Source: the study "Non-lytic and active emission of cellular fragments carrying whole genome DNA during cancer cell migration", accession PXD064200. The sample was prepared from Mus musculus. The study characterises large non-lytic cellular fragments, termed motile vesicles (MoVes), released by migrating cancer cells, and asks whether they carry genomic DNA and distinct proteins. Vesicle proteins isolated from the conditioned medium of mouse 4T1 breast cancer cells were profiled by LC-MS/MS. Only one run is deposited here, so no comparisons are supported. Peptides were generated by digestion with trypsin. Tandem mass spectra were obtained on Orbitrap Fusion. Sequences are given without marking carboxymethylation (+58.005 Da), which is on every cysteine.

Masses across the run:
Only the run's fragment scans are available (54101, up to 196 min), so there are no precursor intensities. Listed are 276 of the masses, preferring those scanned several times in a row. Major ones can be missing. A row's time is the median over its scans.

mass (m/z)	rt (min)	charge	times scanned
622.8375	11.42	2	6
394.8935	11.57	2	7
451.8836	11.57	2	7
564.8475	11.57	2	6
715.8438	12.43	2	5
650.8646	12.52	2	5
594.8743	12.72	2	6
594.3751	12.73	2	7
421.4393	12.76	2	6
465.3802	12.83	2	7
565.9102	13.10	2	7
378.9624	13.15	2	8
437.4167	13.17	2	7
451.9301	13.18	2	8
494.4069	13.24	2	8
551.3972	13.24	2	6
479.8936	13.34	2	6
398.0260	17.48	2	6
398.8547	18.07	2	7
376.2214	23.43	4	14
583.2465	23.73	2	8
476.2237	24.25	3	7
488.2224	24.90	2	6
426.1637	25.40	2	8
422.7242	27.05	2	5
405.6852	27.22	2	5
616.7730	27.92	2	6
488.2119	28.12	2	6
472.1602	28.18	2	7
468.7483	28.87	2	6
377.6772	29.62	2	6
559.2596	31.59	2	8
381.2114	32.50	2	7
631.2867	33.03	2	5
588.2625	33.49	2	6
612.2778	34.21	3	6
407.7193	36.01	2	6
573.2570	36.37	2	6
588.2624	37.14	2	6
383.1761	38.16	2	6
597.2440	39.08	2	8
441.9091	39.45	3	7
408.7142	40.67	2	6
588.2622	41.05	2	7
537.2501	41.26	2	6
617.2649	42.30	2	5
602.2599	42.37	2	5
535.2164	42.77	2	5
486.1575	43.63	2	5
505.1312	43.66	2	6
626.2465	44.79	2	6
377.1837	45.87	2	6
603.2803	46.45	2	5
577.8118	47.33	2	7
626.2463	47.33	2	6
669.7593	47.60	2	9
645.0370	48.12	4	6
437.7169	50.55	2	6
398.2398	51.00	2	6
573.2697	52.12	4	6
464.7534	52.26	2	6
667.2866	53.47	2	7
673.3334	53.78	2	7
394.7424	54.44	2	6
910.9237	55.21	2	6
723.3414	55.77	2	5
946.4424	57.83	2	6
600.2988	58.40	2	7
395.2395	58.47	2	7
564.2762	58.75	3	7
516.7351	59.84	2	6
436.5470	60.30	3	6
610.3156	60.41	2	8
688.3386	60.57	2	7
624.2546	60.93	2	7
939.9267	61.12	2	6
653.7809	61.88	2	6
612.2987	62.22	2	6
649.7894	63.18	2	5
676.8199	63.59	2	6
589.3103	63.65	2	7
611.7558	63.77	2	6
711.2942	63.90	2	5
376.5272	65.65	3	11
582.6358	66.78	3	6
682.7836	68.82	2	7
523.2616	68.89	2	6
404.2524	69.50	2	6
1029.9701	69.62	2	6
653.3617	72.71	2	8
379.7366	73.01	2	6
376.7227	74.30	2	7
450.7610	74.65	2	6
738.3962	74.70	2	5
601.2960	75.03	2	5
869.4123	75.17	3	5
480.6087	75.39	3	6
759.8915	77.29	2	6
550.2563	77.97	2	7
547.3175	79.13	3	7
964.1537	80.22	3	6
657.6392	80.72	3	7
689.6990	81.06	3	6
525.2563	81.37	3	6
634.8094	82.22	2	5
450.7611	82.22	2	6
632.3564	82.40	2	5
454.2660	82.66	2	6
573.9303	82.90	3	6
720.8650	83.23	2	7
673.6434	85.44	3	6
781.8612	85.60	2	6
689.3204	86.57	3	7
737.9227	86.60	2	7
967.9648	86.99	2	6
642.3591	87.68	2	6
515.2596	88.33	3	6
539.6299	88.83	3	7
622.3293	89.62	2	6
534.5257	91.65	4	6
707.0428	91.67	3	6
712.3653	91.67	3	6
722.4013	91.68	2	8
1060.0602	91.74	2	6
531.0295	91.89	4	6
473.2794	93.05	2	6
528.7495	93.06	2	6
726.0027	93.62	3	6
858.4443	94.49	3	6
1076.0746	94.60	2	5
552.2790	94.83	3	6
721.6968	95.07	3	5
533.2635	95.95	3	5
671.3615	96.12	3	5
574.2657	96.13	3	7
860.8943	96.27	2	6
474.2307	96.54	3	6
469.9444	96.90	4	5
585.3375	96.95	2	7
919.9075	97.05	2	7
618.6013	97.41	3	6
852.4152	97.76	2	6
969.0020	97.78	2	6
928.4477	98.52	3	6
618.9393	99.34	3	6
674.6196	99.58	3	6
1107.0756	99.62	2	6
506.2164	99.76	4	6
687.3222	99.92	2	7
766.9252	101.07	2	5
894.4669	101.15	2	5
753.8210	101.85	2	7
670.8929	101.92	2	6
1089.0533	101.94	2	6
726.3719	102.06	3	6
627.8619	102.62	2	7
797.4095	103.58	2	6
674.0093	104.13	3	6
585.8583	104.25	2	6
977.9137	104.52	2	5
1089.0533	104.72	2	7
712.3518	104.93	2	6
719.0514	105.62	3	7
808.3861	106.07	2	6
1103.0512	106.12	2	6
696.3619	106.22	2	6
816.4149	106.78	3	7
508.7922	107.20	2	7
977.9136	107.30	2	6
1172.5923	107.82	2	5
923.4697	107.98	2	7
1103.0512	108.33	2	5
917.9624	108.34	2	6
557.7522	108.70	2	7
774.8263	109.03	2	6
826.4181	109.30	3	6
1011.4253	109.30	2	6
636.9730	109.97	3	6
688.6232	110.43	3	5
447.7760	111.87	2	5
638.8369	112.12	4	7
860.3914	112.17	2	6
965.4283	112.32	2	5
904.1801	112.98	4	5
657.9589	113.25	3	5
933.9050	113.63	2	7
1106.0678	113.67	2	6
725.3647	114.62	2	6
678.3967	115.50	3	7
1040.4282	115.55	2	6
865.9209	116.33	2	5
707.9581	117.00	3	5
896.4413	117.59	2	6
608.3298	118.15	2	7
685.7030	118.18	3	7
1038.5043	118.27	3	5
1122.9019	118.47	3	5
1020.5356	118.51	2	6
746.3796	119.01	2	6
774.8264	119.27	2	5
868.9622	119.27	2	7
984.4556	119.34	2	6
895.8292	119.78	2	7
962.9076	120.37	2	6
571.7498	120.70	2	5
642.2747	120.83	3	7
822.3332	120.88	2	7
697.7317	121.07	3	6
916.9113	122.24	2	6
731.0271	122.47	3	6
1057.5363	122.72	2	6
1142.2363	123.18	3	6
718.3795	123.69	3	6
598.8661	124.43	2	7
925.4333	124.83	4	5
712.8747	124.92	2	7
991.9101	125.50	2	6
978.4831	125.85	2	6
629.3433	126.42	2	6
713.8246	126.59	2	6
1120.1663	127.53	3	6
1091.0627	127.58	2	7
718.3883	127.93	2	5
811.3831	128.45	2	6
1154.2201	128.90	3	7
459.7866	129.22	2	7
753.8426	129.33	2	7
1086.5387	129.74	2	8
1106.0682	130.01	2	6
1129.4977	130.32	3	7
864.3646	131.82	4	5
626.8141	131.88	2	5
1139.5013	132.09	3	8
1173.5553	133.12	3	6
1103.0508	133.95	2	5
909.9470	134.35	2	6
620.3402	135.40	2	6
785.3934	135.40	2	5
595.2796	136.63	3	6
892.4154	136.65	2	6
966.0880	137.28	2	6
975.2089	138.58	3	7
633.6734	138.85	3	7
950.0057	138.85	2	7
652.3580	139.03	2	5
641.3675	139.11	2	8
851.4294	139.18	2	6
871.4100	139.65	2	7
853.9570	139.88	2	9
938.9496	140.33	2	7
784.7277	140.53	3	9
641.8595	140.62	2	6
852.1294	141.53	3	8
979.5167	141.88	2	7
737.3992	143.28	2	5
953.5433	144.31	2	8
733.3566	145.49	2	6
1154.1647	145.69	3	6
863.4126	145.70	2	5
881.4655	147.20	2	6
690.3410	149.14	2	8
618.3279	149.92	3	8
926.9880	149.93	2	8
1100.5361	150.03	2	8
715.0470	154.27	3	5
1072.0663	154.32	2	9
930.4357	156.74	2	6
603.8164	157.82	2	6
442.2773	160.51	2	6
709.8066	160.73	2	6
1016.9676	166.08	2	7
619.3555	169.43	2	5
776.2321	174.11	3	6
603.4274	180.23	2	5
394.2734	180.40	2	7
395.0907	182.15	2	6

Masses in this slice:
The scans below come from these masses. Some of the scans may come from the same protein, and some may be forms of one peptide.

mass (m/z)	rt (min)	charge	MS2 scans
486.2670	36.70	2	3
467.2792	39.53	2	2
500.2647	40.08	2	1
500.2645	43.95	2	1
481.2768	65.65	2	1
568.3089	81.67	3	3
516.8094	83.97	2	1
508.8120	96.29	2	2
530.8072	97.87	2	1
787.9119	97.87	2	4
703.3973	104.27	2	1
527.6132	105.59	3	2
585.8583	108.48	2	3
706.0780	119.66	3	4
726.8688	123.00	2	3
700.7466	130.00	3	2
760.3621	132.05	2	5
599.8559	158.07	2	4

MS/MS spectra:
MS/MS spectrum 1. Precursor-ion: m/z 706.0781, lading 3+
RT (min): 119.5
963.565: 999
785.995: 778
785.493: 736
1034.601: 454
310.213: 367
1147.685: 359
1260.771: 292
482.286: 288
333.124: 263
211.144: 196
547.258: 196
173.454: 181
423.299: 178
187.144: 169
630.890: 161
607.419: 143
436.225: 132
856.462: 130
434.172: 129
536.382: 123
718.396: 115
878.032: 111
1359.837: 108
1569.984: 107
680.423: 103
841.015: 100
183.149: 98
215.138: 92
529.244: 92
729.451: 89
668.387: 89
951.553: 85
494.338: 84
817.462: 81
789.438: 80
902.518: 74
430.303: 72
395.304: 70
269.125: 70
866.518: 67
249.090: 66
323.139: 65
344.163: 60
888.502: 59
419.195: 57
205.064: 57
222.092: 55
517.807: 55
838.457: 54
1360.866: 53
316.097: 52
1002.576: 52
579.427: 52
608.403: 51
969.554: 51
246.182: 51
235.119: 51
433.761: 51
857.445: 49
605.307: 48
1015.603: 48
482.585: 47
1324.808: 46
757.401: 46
Peptide: LTM[Oxidation]GQPLVILAPHAVEALVK - high
Source protein: Gag-Pol polyprotein (A0A7S8ZXC7)
Ions assigned: y9 at 963.565 | y15(2+) M+1 at 785.995 | y15(2+) at 785.493 | y10 at 1034.601 | PLV internal at 310.213 | y11 at 1147.685 | y12 at 1260.771 | y9(2+) at 482.286 | M[Oxidation]GQ internal at 333.124 | PL internal at 211.144 | b5 at 547.258 | PLVI internal at 423.299 | a2 at 187.144 | y12(2+) at 630.890 | PLVILA internal at 607.419 | b8 at 856.462 | TM[Oxidation]GQ internal at 434.172 | PLVIL internal at 536.382 | y17(2+) at 878.032 | y13 at 1359.837 | y15 at 1569.984 | y13(2+) at 680.423 | y16-17(2+) at 841.015 | PL-28 internal at 183.149 | b2 at 215.138 | b5-18 at 529.244 | y7 at 729.451 | y19(3+) at 668.387 | y18(2+) at 951.553 | y4 at 430.303 | y8 at 866.518 | TM[Oxidation] internal at 249.090 | b3-18 at 344.163 | b4 at 419.195 | M[Oxidation]G internal at 205.064 | y10(2+) at 517.807 | b8-18 at 838.457 | b9 at 969.554 | y2 at 246.182 | PH internal at 235.119 | y8(2+) at 433.761 | PHAVEA internal at 605.307 | b7 at 757.401

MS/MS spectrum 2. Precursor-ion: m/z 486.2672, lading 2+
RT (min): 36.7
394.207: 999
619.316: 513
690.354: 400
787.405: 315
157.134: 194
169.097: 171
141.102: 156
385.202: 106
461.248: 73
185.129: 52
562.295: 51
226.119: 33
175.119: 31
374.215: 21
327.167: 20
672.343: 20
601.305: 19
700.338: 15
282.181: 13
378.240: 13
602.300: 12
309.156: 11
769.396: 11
Peptide: ALPAGTSAQR - high
Source protein: Gag-Pol polyprotein (A0A7S8ZXC7)
Ions assigned: y8(2+) at 394.207 | y6 at 619.316 | y7 at 690.354 | y8 at 787.405 | a2 at 157.134 | PA internal at 169.097 | PA-28 internal at 141.102 | y8-18(2+) at 385.202 | y4 at 461.248 | b2 at 185.129 | y5 at 562.295 | PAG internal at 226.119 | y1 at 175.119 | y3 at 374.215 | PAGT internal at 327.167 | y7-18 at 672.343 | y6-18 at 601.305 | b3 at 282.181 | y8-18 at 769.396

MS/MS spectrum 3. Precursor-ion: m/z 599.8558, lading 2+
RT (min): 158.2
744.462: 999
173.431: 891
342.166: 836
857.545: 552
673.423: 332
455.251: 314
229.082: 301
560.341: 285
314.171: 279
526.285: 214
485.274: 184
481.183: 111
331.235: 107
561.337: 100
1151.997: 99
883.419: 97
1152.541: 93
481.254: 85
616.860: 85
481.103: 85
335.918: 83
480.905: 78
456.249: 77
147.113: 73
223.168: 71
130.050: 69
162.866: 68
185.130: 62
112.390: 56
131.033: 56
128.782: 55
Peptide: [Formyl]-AELIALTQALK - fairly high
Source protein: Gag-Pol polyprotein (A0A7S8ZXC7)
Ions assigned: y7 at 744.462 | b3 at 342.166 | y8 at 857.545 | y6 at 673.423 | b4 at 455.251 | b2 at 229.082 | y5 at 560.341 | a3 at 314.171 | b5 at 526.285 | y3 at 331.235 | y1 at 147.113 | IA internal at 185.130

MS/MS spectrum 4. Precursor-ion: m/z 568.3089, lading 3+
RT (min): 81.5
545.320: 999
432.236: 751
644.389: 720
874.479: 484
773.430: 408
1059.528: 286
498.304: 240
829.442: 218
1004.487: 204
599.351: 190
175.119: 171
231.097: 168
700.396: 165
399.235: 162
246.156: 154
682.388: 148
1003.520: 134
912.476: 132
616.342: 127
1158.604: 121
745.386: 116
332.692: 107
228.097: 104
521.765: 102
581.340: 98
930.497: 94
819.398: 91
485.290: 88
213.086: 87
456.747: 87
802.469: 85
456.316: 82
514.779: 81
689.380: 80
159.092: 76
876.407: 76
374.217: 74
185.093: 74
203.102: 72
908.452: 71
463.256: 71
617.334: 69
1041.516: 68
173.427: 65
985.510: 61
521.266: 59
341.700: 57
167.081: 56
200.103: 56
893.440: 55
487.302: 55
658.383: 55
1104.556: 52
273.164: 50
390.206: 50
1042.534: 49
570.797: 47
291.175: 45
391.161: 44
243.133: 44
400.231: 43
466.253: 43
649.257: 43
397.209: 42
Peptide: KAGAAVTTETEVIWAR - high
Source protein: Gag-Pol polyprotein (A0A7S8ZXC7)
Ions assigned: y4 at 545.320 | y3 at 432.236 | y5 at 644.389 | y7 at 874.479 | y6 at 773.430 | b11 at 1059.528 | b6 at 498.304 | b9 at 829.442 | b7 at 599.351 | y1 at 175.119 | TE internal at 231.097 | b8 at 700.396 | b5 at 399.235 | y2 at 246.156 | b8-18 at 682.388 | y8 at 1003.520 | b10-18 at 912.476 | b12 at 1158.604 | b7-18 at 581.340 | b10 at 930.497 | TE-18 internal at 213.086 | b10-18(2+) at 456.747 | W immonium at 159.092 | TT-18 internal at 185.093 | TT internal at 203.102 | b11-18 at 1041.516 | y8-18 at 985.510 | b11-18(2+) at 521.266 | b8-18(2+) at 341.700 | AGA internal at 200.103 | y4(2+) at 273.164 | b12-18(2+) at 570.797 | b7-18(2+) at 291.175

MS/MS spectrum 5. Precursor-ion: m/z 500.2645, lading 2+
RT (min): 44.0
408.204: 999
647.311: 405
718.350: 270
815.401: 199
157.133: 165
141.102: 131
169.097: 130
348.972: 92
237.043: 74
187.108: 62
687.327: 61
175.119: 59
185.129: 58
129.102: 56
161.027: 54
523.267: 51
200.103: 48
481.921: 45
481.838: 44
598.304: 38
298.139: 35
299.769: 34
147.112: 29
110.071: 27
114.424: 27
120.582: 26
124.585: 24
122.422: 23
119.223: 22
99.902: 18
Peptide: ALPAGTS[Formyl]AQR - very low; else ALPAGT[Formyl]SAQR - very low
Too few site-determining ions to place the modification firmly.
Source protein: Gag-Pol polyprotein (A0A7S8ZXC7), if the peptide is right
Ions assigned (top candidate): y8(2+) at 408.204 | y6 at 647.311 | y7 at 718.350 | y8 at 815.401 | a2 at 157.133 | PA-28 internal at 141.102 | PA internal at 169.097 | y1 at 175.119 | b2 at 185.129 | AQ internal at 200.103

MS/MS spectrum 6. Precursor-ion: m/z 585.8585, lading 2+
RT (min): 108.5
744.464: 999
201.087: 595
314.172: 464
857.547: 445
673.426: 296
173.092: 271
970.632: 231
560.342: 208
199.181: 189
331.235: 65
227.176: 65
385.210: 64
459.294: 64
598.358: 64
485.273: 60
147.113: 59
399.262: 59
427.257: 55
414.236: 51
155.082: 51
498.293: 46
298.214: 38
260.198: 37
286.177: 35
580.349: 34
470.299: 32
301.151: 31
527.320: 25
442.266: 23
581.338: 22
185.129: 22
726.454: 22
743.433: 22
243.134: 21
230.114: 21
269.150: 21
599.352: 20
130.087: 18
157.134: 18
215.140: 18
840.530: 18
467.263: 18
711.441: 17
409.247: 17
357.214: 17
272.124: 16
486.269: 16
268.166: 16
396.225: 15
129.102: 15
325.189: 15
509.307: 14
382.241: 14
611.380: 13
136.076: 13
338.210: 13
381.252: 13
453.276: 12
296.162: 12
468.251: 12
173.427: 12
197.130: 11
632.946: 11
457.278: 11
Relative to scan 3, the neutral mass is about 27.99 Da lighter. The peaks in common include that scan's y1, y3, y5, y6, y7 and y8. Moved by the same mass: that scan's b2 to 201.087, b3 to 314.172, b4 to 427.257, b5 to 498.293.
Peptide: AELIALTQALK - high
Source protein: Gag-Pol polyprotein (A0A7S8ZXC7)
Ions assigned: y7 at 744.464 | b2 at 201.087 | b3 at 314.172 | y8 at 857.547 | y6 at 673.426 | a2 at 173.092 | y9 at 970.632 | y5 at 560.342 | LI-28 internal at 199.181 | y3 at 331.235 | LI internal at 227.176 | y4 at 459.294 | y1 at 147.113 | a4 at 399.262 | b4 at 427.257 | ALTQ internal at 414.236 | b5 at 498.293 | LIA internal at 298.214 | y2 at 260.198 | a3 at 286.177 | a5 at 470.299 | TQA internal at 301.151 | y4-17 at 442.266 | IA internal at 185.129 | y7-18 at 726.454 | EL internal at 243.134 | TQ internal at 230.114 | y1-17 at 130.087 | IA-28 internal at 157.134 | LT internal at 215.140 | y8-17 at 840.530 | b4-18 at 409.247 | y1-18 at 129.102 | b6 at 611.380 | b3-18 at 296.162 | LT-18 internal at 197.130

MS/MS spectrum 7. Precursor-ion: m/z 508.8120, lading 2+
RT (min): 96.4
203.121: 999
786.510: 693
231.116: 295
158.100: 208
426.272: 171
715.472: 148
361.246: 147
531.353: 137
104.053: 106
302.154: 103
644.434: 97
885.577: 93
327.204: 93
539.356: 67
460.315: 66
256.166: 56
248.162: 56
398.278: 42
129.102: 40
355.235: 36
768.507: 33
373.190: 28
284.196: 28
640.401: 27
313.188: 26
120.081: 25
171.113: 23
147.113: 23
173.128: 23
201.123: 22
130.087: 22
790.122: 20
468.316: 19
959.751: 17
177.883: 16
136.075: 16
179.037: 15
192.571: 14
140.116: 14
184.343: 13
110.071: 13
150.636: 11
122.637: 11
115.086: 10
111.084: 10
Peptide: MVAAIAVLTK - high
Source protein: Gag-Pol polyprotein (A0A7S8ZXC7)
Ions assigned: a2 at 203.121 | y8 at 786.510 | b2 at 231.116 | y7 at 715.472 | y3 at 361.246 | y5 at 531.353 | M immonium at 104.053 | b3 at 302.154 | y6 at 644.434 | y9 at 885.577 | AAIA internal at 327.204 | y4 at 460.315 | AAI internal at 256.166 | y2 at 248.162 | y1-18 at 129.102 | VAAI internal at 355.235 | y8-18 at 768.507 | b4 at 373.190 | IAV internal at 284.196 | VA internal at 171.113 | y1 at 147.113 | y1-17 at 130.087

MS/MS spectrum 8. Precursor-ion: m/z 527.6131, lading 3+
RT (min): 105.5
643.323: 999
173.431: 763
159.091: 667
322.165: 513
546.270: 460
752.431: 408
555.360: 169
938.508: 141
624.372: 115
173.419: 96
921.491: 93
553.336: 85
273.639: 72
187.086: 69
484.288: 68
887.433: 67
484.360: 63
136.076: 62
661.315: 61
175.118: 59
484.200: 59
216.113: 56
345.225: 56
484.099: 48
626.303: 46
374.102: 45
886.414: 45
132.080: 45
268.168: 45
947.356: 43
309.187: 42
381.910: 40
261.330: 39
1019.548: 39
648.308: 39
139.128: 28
Peptide: KLDPVAAGWPPCLR - high
Source protein: Gag-Pol polyprotein (A0A7S8ZXC7)
Ions assigned: y5 at 643.323 | W immonium at 159.091 | y5(2+) at 322.165 | y4 at 546.270 | b8 at 752.431 | b9 at 938.508 | b6 at 624.372 | b9-17 at 921.491 | b5 at 553.336 | y4(2+) at 273.639 | y12-18(2+) at 661.315 | y1 at 175.118 | y5-17 at 626.303 | b5-18(2+) at 268.168

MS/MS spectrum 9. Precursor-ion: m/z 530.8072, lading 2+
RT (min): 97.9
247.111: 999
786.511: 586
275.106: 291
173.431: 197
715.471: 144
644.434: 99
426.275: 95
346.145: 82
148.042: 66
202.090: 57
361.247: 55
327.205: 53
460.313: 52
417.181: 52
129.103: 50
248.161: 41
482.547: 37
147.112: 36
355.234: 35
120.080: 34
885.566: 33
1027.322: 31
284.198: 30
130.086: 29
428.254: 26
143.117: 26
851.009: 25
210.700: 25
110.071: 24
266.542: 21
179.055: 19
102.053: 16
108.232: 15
Relative to scan 7, the neutral mass is about 43.99 Da heavier. Recurring here: that scan's y1, y2, y3, y4, y6, y7, y8 and y9. Moved by the same mass: scan 7's b2 to 275.106, b3 to 346.145, b4 to 417.181.
Peptide: [Formyl]-M[Oxidation]VAAIAVLTK - fairly high
Source protein: Gag-Pol polyprotein (A0A7S8ZXC7)
Ions assigned: a2 at 247.111 | y8 at 786.511 | b2 at 275.106 | y7 at 715.471 | y6 at 644.434 | b3 at 346.145 | a1 at 148.042 | y3 at 361.247 | AAIA internal at 327.205 | y4 at 460.313 | b4 at 417.181 | y1-18 at 129.103 | y2 at 248.161 | y1 at 147.112 | VAAI internal at 355.234 | y9 at 885.566 | IAV internal at 284.198 | y1-17 at 130.086

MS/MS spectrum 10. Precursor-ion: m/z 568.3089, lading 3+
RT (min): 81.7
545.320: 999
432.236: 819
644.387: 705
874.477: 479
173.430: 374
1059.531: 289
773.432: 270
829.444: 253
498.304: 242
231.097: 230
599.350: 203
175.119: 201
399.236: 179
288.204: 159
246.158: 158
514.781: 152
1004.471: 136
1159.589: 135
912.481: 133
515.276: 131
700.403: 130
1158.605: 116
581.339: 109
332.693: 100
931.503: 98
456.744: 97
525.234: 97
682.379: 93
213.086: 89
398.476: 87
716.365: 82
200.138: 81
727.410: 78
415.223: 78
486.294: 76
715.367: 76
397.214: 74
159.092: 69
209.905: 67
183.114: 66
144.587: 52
Same precursor as scan 4 and at about the same time. Recurring here: scan 4's b12, y1, y2, y3, y4, y5, y6 and y7.
Peptide: KAGAAVTTETEVIWAR - high
Source protein: Gag-Pol polyprotein (A0A7S8ZXC7)
Ions assigned: y4 at 545.320 | y3 at 432.236 | y5 at 644.387 | y7 at 874.477 | b11 at 1059.531 | y6 at 773.432 | b9 at 829.444 | b6 at 498.304 | TE internal at 231.097 | b7 at 599.350 | y1 at 175.119 | b5 at 399.236 | y2 at 246.158 | b10-18 at 912.481 | b8 at 700.403 | b12 at 1158.605 | b7-18 at 581.339 | b10-18(2+) at 456.744 | b8-18 at 682.379 | TE-18 internal at 213.086 | b2 at 200.138 | b9(2+) at 415.223 | y13-17(2+) at 715.367 | W immonium at 159.092 | b2-17 at 183.114

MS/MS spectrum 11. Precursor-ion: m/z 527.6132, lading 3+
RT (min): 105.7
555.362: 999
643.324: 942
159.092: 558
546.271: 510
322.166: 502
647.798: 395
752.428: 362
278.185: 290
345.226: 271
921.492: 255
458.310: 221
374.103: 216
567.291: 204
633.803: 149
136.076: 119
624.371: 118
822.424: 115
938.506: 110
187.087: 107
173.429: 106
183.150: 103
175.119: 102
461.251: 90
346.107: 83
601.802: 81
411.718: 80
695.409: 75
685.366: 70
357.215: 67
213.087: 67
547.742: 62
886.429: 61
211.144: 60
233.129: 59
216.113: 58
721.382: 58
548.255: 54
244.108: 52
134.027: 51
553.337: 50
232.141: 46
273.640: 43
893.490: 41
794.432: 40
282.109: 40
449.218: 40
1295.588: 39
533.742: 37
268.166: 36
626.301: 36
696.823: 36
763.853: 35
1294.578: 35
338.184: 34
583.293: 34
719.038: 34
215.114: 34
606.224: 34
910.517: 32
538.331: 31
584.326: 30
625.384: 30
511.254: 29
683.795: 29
The same precursor as scan 8 and at about the same time. Shared peaks include that scan's b6, b8, b9, y1, y4, y4(2+), y5 and y5(2+).
Peptide: KLDPVAAGWPPCLR - high
Source protein: Gag-Pol polyprotein (A0A7S8ZXC7)
Ions assigned: y5 at 643.324 | W immonium at 159.092 | y4 at 546.271 | y5(2+) at 322.166 | b8 at 752.428 | b9-17 at 921.492 | b6 at 624.371 | b9 at 938.506 | y1 at 175.119 | b9-17(2+) at 461.251 | b7 at 695.409 | b3 at 357.215 | DP internal at 213.087 | y7 at 886.429 | GW-28 internal at 216.113 | GW internal at 244.108 | b5 at 553.337 | y4(2+) at 273.640 | y3 at 449.218 | b5-18(2+) at 268.166 | y5-17 at 626.301 | a9 at 910.517
Further peaks fit a co-eluting peptide: VTHSFLHVPDCPYPLLGR, 4+, precursor 528.02. Ions: y2 at 232.141 | b3 at 338.184 | y3 at 345.226 | y4 at 458.310 | y5 at 555.362 | b6 at 685.366 | b7 at 822.424

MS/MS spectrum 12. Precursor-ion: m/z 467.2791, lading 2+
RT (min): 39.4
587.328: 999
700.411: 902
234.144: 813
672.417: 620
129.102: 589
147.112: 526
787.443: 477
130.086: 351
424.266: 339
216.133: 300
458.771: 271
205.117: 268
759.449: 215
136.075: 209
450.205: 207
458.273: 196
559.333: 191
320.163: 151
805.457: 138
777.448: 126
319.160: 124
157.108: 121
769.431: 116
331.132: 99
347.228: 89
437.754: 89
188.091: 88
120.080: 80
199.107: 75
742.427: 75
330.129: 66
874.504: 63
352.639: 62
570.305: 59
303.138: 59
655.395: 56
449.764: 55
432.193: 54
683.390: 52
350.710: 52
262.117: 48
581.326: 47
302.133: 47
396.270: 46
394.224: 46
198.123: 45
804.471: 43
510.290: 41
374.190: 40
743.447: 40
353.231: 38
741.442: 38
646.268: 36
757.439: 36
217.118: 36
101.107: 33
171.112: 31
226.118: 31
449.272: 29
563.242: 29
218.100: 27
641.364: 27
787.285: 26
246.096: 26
Peptide: RPVAYLSK - high
Source protein: Gag-Pol polyprotein (A0A7S8ZXC7)
Ions assigned: b5 at 587.328 | b6 at 700.411 | y2 at 234.144 | a6 at 672.417 | y1-18 at 129.102 | y1 at 147.112 | b7 at 787.443 | y1-17 at 130.086 | b4 at 424.266 | y2-18 at 216.133 | a7 at 759.449 | Y immonium at 136.075 | precursor-18(2+) at 458.273 | a5 at 559.333 | y7 at 777.448 | b7-18 at 769.431 | y3 at 347.228 | b5-17 at 570.305 | b6-17 at 683.390 | b6(2+) at 350.710 | y5 at 581.326 | a4 at 396.270 | b7(2+) at 394.224 | y4 at 510.290 | b3 at 353.231 | y2-17 at 217.118 | K immonium at 101.107 | VA internal at 171.112

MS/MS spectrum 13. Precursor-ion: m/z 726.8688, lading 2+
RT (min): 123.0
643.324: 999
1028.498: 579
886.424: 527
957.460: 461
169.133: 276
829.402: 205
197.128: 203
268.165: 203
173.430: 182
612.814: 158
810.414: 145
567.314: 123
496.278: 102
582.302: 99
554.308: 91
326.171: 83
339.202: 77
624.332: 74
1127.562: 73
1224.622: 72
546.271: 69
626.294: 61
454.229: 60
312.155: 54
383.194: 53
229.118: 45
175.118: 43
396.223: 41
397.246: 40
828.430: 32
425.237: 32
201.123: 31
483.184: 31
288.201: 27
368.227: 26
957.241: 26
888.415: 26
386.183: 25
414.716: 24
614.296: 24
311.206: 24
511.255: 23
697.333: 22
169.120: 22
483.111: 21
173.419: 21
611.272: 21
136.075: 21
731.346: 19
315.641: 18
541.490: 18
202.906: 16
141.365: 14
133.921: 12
Against scan 8, this peptide measures about 128.09 Da lighter. Recurring here: that scan's y1, y4 and y5. Shifted by that mass: scan 8's b5 to 425.237 (b4 here), b6 to 496.278 (b5 here), b8 to 624.332 (b7 here), b9 to 810.414 (b8 here).
Peptide: LDPVAAGWPPCLR - high
Source protein: Gag-Pol polyprotein (A0A7S8ZXC7)
Ions assigned: y5 at 643.324 | y9 at 1028.498 | y7 at 886.424 | y8 at 957.460 | PV-28 internal at 169.133 | y6 at 829.402 | PV internal at 197.128 | PVA internal at 268.165 | y11(2+) at 612.814 | b8 at 810.414 | b6 at 567.314 | b5 at 496.278 | PVAAGW internal at 582.302 | b3 at 326.171 | PVAA internal at 339.202 | b7 at 624.332 | y10 at 1127.562 | y11 at 1224.622 | y4 at 546.271 | y5-17 at 626.294 | DPV internal at 312.155 | DPVA internal at 383.194 | b2 at 229.118 | y1 at 175.118 | PVAAG internal at 396.223 | a4 at 397.246 | b4 at 425.237 | a2 at 201.123 | y2 at 288.201 | AAGW internal at 386.183

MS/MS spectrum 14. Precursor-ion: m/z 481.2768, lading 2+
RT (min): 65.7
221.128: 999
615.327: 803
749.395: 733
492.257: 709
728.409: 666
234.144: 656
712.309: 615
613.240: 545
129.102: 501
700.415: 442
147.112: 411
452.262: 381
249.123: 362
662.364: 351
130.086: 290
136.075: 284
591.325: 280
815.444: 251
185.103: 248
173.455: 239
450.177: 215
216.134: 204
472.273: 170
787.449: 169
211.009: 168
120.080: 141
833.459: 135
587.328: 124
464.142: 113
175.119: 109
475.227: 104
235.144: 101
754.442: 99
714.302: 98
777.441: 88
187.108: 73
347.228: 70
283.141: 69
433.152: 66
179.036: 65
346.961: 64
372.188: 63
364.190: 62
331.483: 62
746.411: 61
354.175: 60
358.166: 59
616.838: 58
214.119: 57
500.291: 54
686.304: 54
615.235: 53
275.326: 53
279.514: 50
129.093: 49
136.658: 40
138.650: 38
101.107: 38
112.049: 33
Against scan 12, this peptide measures about 28.00 Da heavier. The peaks in common include that scan's y1, y2, y3 and y7. Shifted by that mass: that scan's b4 to 452.262, b5 to 615.327, b6 to 728.409, b7 to 815.444.
Peptide: [Formyl]-RPVAYLSK - fairly high
Source protein: Gag-Pol polyprotein (A0A7S8ZXC7)
Ions assigned: b5 at 615.327 | b6 at 728.409 | y2 at 234.144 | y1-18 at 129.102 | a6 at 700.415 | y1 at 147.112 | b4 at 452.262 | y1-17 at 130.086 | Y immonium at 136.075 | b7 at 815.444 | b1 at 185.103 | y2-18 at 216.134 | precursor-18(2+) at 472.273 | a7 at 787.449 | a5 at 587.328 | y7 at 777.441 | y3 at 347.228 | YLS internal at 364.190 | K immonium at 101.107

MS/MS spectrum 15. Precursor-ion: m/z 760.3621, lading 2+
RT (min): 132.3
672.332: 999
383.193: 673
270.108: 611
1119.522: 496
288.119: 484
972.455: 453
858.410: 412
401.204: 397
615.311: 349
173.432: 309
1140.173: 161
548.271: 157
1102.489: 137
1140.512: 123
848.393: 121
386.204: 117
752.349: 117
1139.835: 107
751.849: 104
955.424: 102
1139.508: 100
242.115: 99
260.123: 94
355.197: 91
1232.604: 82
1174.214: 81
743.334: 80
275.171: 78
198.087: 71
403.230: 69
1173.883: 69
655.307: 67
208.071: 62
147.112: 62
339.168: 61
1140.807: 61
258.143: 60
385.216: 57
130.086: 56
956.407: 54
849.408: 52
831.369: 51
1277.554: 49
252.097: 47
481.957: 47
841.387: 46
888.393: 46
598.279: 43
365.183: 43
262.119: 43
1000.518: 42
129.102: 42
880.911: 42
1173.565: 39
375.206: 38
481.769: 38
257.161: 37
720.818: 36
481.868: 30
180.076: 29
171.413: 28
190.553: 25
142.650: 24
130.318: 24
Peptide: [Formyl]-TGTLFNWGPDQQK - medium
Source protein: Gag-Pol polyprotein (A0A7S8ZXC7), if the peptide is right
Ions assigned: y6 at 672.332 | b4-18 at 383.193 | b3-18 at 270.108 | y9 at 1119.522 | b3 at 288.119 | y8 at 972.455 | y7 at 858.410 | b4 at 401.204 | y5 at 615.311 | b5 at 548.271 | y9-17 at 1102.489 | b7 at 848.393 | y3-17 at 386.204 | precursor-17(2+) M+1 at 752.349 | precursor-17(2+) at 751.849 | y8-17 at 955.424 | a3 at 260.123 | y10 at 1232.604 | y2 at 275.171 | y3 at 403.230 | y6-17 at 655.307 | y1 at 147.112 | y2-17 at 258.143 | y1-17 at 130.086 | b7-17 at 831.369 | y7-17 at 841.387 | b8-17 at 888.393 | y5-17 at 598.279 | FN internal at 262.119 | y1-18 at 129.102 | LFN internal at 375.206 | y2-18 at 257.161

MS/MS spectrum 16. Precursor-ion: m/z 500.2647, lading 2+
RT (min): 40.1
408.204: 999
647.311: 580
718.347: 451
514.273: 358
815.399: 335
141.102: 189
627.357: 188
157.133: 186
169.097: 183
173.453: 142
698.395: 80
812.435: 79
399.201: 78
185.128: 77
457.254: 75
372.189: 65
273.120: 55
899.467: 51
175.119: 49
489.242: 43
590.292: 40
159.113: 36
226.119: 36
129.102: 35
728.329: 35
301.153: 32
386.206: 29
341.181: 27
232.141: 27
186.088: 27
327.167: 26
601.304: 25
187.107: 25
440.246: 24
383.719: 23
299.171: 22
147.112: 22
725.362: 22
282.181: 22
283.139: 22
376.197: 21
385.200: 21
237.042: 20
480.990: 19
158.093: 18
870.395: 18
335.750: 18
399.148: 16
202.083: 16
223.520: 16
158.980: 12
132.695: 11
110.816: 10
Against scan 2, the neutral mass is about 28.00 Da heavier. Recurring here: scan 2's b2, b3 and y1. Shifted by that mass: scan 2's y4 to 489.242, y5 to 590.292, y6 to 647.311, y7 to 718.347, y8 to 815.399.
Peptide: ALPAGTS[Formyl]AQR - fairly high
Source protein: Gag-Pol polyprotein (A0A7S8ZXC7)
Ions assigned: y8(2+) at 408.204 | y6 at 647.311 | y7 at 718.347 | y8 at 815.399 | PA-28 internal at 141.102 | a2 at 157.133 | PA internal at 169.097 | y8-18(2+) at 399.201 | b2 at 185.128 | y1 at 175.119 | y4 at 489.242 | y5 at 590.292 | PAG internal at 226.119 | PAGT internal at 327.167 | b3 at 282.181 | y1-17 at 158.093

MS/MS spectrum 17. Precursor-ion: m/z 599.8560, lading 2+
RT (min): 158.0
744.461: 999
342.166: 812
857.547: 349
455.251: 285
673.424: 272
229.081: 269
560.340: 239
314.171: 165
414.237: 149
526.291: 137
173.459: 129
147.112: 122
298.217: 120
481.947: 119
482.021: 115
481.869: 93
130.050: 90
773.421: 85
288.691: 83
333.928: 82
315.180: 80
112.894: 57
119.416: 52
The same precursor as scan 3 and at about the same time. Recurring here: that scan's b3, b4, b5, y1, y5, y6, y7 and y8.
Peptide: [Formyl]-AELIALTQALK - fairly high
Source protein: Gag-Pol polyprotein (A0A7S8ZXC7)
Ions assigned: y7 at 744.461 | b3 at 342.166 | y8 at 857.547 | b4 at 455.251 | y6 at 673.424 | b2 at 229.081 | y5 at 560.340 | a3 at 314.171 | ALTQ internal at 414.237 | b5 at 526.291 | y1 at 147.112

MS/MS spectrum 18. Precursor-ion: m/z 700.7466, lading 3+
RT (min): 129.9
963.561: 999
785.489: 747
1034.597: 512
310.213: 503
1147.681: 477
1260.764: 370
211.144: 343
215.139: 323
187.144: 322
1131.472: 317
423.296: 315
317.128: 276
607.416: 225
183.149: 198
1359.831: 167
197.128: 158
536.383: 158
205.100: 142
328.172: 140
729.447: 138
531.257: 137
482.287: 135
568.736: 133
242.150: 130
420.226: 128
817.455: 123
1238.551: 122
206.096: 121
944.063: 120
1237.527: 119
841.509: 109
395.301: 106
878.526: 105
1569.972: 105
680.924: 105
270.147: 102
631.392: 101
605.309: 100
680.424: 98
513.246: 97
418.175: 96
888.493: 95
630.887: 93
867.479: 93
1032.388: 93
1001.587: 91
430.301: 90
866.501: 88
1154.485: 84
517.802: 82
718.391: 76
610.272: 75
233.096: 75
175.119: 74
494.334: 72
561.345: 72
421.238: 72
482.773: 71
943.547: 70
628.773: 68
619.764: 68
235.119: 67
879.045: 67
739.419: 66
Against scan 1, this peptide measures about 15.99 Da lighter. Shared peaks include scan 1's y10(2+), y11, y12, y12(2+), y13, y13(2+), y15 and y15(2+). Shifted by that mass, divided by the ion's charge: scan 1's b5 to 531.257, y18(2+) to 943.547.
Peptide: LTMGQPLVILAPHAVEALVK - high
Source protein: Gag-Pol polyprotein (A0A7S8ZXC7)
Ions assigned: y9 at 963.561 | y15(2+) at 785.489 | y10 at 1034.597 | PLV internal at 310.213 | y11 at 1147.681 | y12 at 1260.764 | PL internal at 211.144 | b2 at 215.139 | a2 at 187.144 | PLVI internal at 423.296 | MGQ internal at 317.128 | PLVILA internal at 607.416 | PL-28 internal at 183.149 | y13 at 1359.831 | b2-18 at 197.128 | PLVIL internal at 536.383 | TM-28 internal at 205.100 | b3-18 at 328.172 | y7 at 729.447 | b5 at 531.257 | y9(2+) at 482.287 | y15 at 1569.972 | y13(2+) M+1 at 680.924 | y12(2+) M+1 at 631.392 | y13(2+) at 680.424 | b5-18 at 513.246 | TMGQ internal at 418.175 | y12(2+) at 630.887 | y4 at 430.301 | y8 at 866.501 | y10(2+) at 517.802 | TM internal at 233.096 | y18(2+) at 943.547 | PH internal at 235.119

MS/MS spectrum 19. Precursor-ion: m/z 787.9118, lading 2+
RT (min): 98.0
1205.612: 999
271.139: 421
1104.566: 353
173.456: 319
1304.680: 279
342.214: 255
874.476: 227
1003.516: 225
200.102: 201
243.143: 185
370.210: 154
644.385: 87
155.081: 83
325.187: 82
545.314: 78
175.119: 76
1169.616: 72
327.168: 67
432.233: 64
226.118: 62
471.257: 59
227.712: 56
Compared with scan 4, this peptide measures about 128.10 Da lighter. The peaks in common include that scan's y1, y3, y4, y5, y7 and y8. Shifted by that mass: scan 4's b5 to 271.139 (b4 here), b6 to 370.210 (b5 here), b7 to 471.257 (b6 here).
Peptide: AGAAVTTETEVIWAR - high
Source protein: Gag-Pol polyprotein (A0A7S8ZXC7)
Ions assigned: y10 at 1205.612 | b4 at 271.139 | y9 at 1104.566 | y11 at 1304.680 | a5 at 342.214 | y7 at 874.476 | y8 at 1003.516 | b3 at 200.102 | a4 at 243.143 | b5 at 370.210 | y5 at 644.385 | y4 at 545.314 | y1 at 175.119 | y3 at 432.233 | b6 at 471.257

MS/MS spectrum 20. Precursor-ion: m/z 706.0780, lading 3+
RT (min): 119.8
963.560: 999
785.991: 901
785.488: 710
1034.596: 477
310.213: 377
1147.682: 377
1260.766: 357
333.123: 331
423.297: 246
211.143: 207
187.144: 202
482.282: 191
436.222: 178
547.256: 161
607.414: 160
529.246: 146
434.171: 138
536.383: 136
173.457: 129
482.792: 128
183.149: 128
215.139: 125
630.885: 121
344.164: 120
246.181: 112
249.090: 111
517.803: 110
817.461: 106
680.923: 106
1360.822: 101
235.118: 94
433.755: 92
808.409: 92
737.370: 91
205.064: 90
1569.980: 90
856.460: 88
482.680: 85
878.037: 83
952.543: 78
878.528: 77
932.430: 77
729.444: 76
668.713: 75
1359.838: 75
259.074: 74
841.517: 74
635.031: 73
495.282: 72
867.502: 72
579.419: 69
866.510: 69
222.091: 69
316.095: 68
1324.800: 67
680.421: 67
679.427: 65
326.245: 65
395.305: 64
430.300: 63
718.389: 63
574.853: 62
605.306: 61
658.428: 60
Same precursor as scan 1 and at about the same time. Recurring here: scan 1's y11, y12, y12(2+), y13, y13(2+), y15, y15(2+) and y17(2+).
Peptide: LTM[Oxidation]GQPLVILAPHAVEALVK - high
Source protein: Gag-Pol polyprotein (A0A7S8ZXC7)
Ions assigned: y9 at 963.560 | y15(2+) M+1 at 785.991 | y15(2+) at 785.488 | y10 at 1034.596 | PLV internal at 310.213 | y11 at 1147.682 | y12 at 1260.766 | M[Oxidation]GQ internal at 333.123 | PLVI internal at 423.297 | PL internal at 211.143 | a2 at 187.144 | y9(2+) at 482.282 | b5 at 547.256 | PLVILA internal at 607.414 | b5-18 at 529.246 | TM[Oxidation]GQ internal at 434.171 | PLVIL internal at 536.383 | PL-28 internal at 183.149 | b2 at 215.139 | y12(2+) at 630.885 | b3-18 at 344.164 | y2 at 246.181 | TM[Oxidation] internal at 249.090 | y10(2+) at 517.803 | y13(2+) M+1 at 680.923 | PH internal at 235.118 | y8(2+) at 433.755 | M[Oxidation]G internal at 205.064 | y15 at 1569.980 | b8 at 856.460 | y17(2+) at 878.037 | y7 at 729.444 | y13 at 1359.838 | y8 at 866.510 | y13(2+) at 680.421 | LVI internal at 326.245 | y4 at 430.300 | PHAVEA internal at 605.306

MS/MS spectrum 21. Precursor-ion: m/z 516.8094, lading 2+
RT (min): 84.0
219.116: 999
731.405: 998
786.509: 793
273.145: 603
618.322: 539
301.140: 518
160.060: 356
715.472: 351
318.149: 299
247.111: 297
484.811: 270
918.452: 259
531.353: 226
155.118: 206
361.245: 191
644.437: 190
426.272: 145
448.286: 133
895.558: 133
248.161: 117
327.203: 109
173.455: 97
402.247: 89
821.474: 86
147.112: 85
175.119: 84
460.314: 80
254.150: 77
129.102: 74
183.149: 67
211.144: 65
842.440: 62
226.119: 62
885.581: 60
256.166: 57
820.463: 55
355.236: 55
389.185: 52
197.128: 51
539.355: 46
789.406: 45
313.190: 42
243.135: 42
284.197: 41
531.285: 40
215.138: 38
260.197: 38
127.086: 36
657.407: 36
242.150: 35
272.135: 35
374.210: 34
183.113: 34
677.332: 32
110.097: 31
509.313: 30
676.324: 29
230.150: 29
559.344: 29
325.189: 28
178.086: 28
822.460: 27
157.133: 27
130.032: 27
Against scan 7, this peptide measures about 15.99 Da heavier. The peaks in common include that scan's y2, y3, y4, y5, y6, y7, y8 and y9. Shifted by that mass: scan 7's b2 to 247.111, b3 to 318.149, b4 to 389.185.
Peptide: M[Oxidation]VAAIAVLTK - high
Source protein: Gag-Pol polyprotein (A0A7S8ZXC7)
Ions assigned: a2 at 219.116 | y8 at 786.509 | y7 at 715.472 | b3 at 318.149 | b2 at 247.111 | precursor-64(2+) at 484.811 | y5 at 531.353 | y3 at 361.245 | y6 at 644.437 | y2 at 248.161 | AAIA internal at 327.203 | y1 at 147.112 | y4 at 460.314 | b3-64 at 254.150 | y1-18 at 129.102 | y9 at 885.581 | AAI internal at 256.166 | VAAI internal at 355.236 | b4 at 389.185 | IAV internal at 284.197 | VAA internal at 242.150 | b2-64 at 183.113 | b6-64 at 509.313 | y2-18 at 230.150 | b4-64 at 325.189

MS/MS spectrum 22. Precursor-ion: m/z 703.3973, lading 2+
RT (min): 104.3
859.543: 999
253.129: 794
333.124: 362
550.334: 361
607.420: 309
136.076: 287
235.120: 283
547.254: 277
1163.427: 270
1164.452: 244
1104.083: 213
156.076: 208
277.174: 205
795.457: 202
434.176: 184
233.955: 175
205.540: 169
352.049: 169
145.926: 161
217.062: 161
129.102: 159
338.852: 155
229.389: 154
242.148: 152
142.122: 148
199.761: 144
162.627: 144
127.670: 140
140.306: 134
Against scan 20, the neutral mass is about 710.43 Da lighter. Recurring here: scan 20's b5. Shifted by that mass: that scan's y8 to 156.076 (y1 here), y9 to 253.129 (y2 here), y12 to 550.334 (y5 here), y15 to 859.543 (y8 here).
Peptide: LTM[Oxidation]GQPLVILAPH - fairly high
Source protein: Gag-Pol polyprotein (A0A7S8ZXC7)
Ions assigned: y8 at 859.543 | y2 at 253.129 | M[Oxidation]GQ internal at 333.124 | y5 at 550.334 | PLVILA internal at 607.420 | y2-18 at 235.120 | b5 at 547.254 | y1 at 156.076

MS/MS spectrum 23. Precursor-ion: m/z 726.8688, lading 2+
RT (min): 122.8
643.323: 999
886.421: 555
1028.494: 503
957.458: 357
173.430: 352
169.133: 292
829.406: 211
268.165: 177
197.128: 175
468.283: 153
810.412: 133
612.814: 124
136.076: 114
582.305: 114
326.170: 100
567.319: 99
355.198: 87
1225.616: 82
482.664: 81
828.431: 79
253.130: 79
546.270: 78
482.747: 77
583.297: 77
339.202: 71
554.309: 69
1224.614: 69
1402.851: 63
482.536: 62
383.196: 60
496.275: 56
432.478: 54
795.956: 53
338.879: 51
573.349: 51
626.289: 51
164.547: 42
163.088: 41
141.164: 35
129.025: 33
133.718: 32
Same precursor as scan 13 and at about the same time. The peaks in common include scan 13's y4, y5, y6, y7, y8, y9, y11 and y11(2+).
Peptide: LDPVAAGWPPCLR - high
Source protein: Gag-Pol polyprotein (A0A7S8ZXC7)
Ions assigned: y5 at 643.323 | y7 at 886.421 | y9 at 1028.494 | y8 at 957.458 | PV-28 internal at 169.133 | y6 at 829.406 | PVA internal at 268.165 | PV internal at 197.128 | a5 at 468.283 | b8 at 810.412 | y11(2+) at 612.814 | PVAAGW internal at 582.305 | b3 at 326.170 | b6 at 567.319 | y11 M+1 at 1225.616 | y4 at 546.270 | PVAA internal at 339.202 | y11 at 1224.614 | b5 at 496.275 | y5-17 at 626.289

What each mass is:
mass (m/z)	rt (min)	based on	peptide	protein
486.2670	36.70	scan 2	ALPAGTSAQR	Gag-Pol polyprotein (A0A7S8ZXC7)
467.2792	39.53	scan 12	RPVAYLSK	Gag-Pol polyprotein (A0A7S8ZXC7)
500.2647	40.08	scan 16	ALPAGTS[Formyl]AQR	Gag-Pol polyprotein (A0A7S8ZXC7)
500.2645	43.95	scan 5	ALPAGTS[Formyl]AQR (only a guess)	Gag-Pol polyprotein (A0A7S8ZXC7), if the peptide is right
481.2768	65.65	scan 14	[Formyl]-RPVAYLSK	Gag-Pol polyprotein (A0A7S8ZXC7)
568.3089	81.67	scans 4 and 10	KAGAAVTTETEVIWAR	Gag-Pol polyprotein (A0A7S8ZXC7)
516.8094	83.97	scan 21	M[Oxidation]VAAIAVLTK	Gag-Pol polyprotein (A0A7S8ZXC7)
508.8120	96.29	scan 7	MVAAIAVLTK	Gag-Pol polyprotein (A0A7S8ZXC7)
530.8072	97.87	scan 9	[Formyl]-M[Oxidation]VAAIAVLTK	Gag-Pol polyprotein (A0A7S8ZXC7)
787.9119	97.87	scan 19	AGAAVTTETEVIWAR	Gag-Pol polyprotein (A0A7S8ZXC7)
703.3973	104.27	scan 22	LTM[Oxidation]GQPLVILAPH	Gag-Pol polyprotein (A0A7S8ZXC7)
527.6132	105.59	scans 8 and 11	KLDPVAAGWPPCLR	Gag-Pol polyprotein (A0A7S8ZXC7)
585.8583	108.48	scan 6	AELIALTQALK	Gag-Pol polyprotein (A0A7S8ZXC7)
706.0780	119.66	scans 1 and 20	LTM[Oxidation]GQPLVILAPHAVEALVK	Gag-Pol polyprotein (A0A7S8ZXC7)
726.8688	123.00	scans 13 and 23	LDPVAAGWPPCLR	Gag-Pol polyprotein (A0A7S8ZXC7)
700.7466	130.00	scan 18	LTMGQPLVILAPHAVEALVK	Gag-Pol polyprotein (A0A7S8ZXC7)
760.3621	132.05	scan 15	[Formyl]-TGTLFNWGPDQQK (uncertain)	Gag-Pol polyprotein (A0A7S8ZXC7), if the peptide is right
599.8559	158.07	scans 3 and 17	[Formyl]-AELIALTQALK	Gag-Pol polyprotein (A0A7S8ZXC7)

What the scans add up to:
- Scans 1, 2, 3, 4, 6, 7, 8, 9, 10, 11, 12, 13, 14, 16, 17, 18, 19, 20, 21, 22 and 23: 10 peptides of Gag-Pol polyprotein (A0A7S8ZXC7). These scans cover residues 1048-1079, 1084-1103 and 1193-1229 of its 1734 residues. Scans 5 and 15 may belong here too.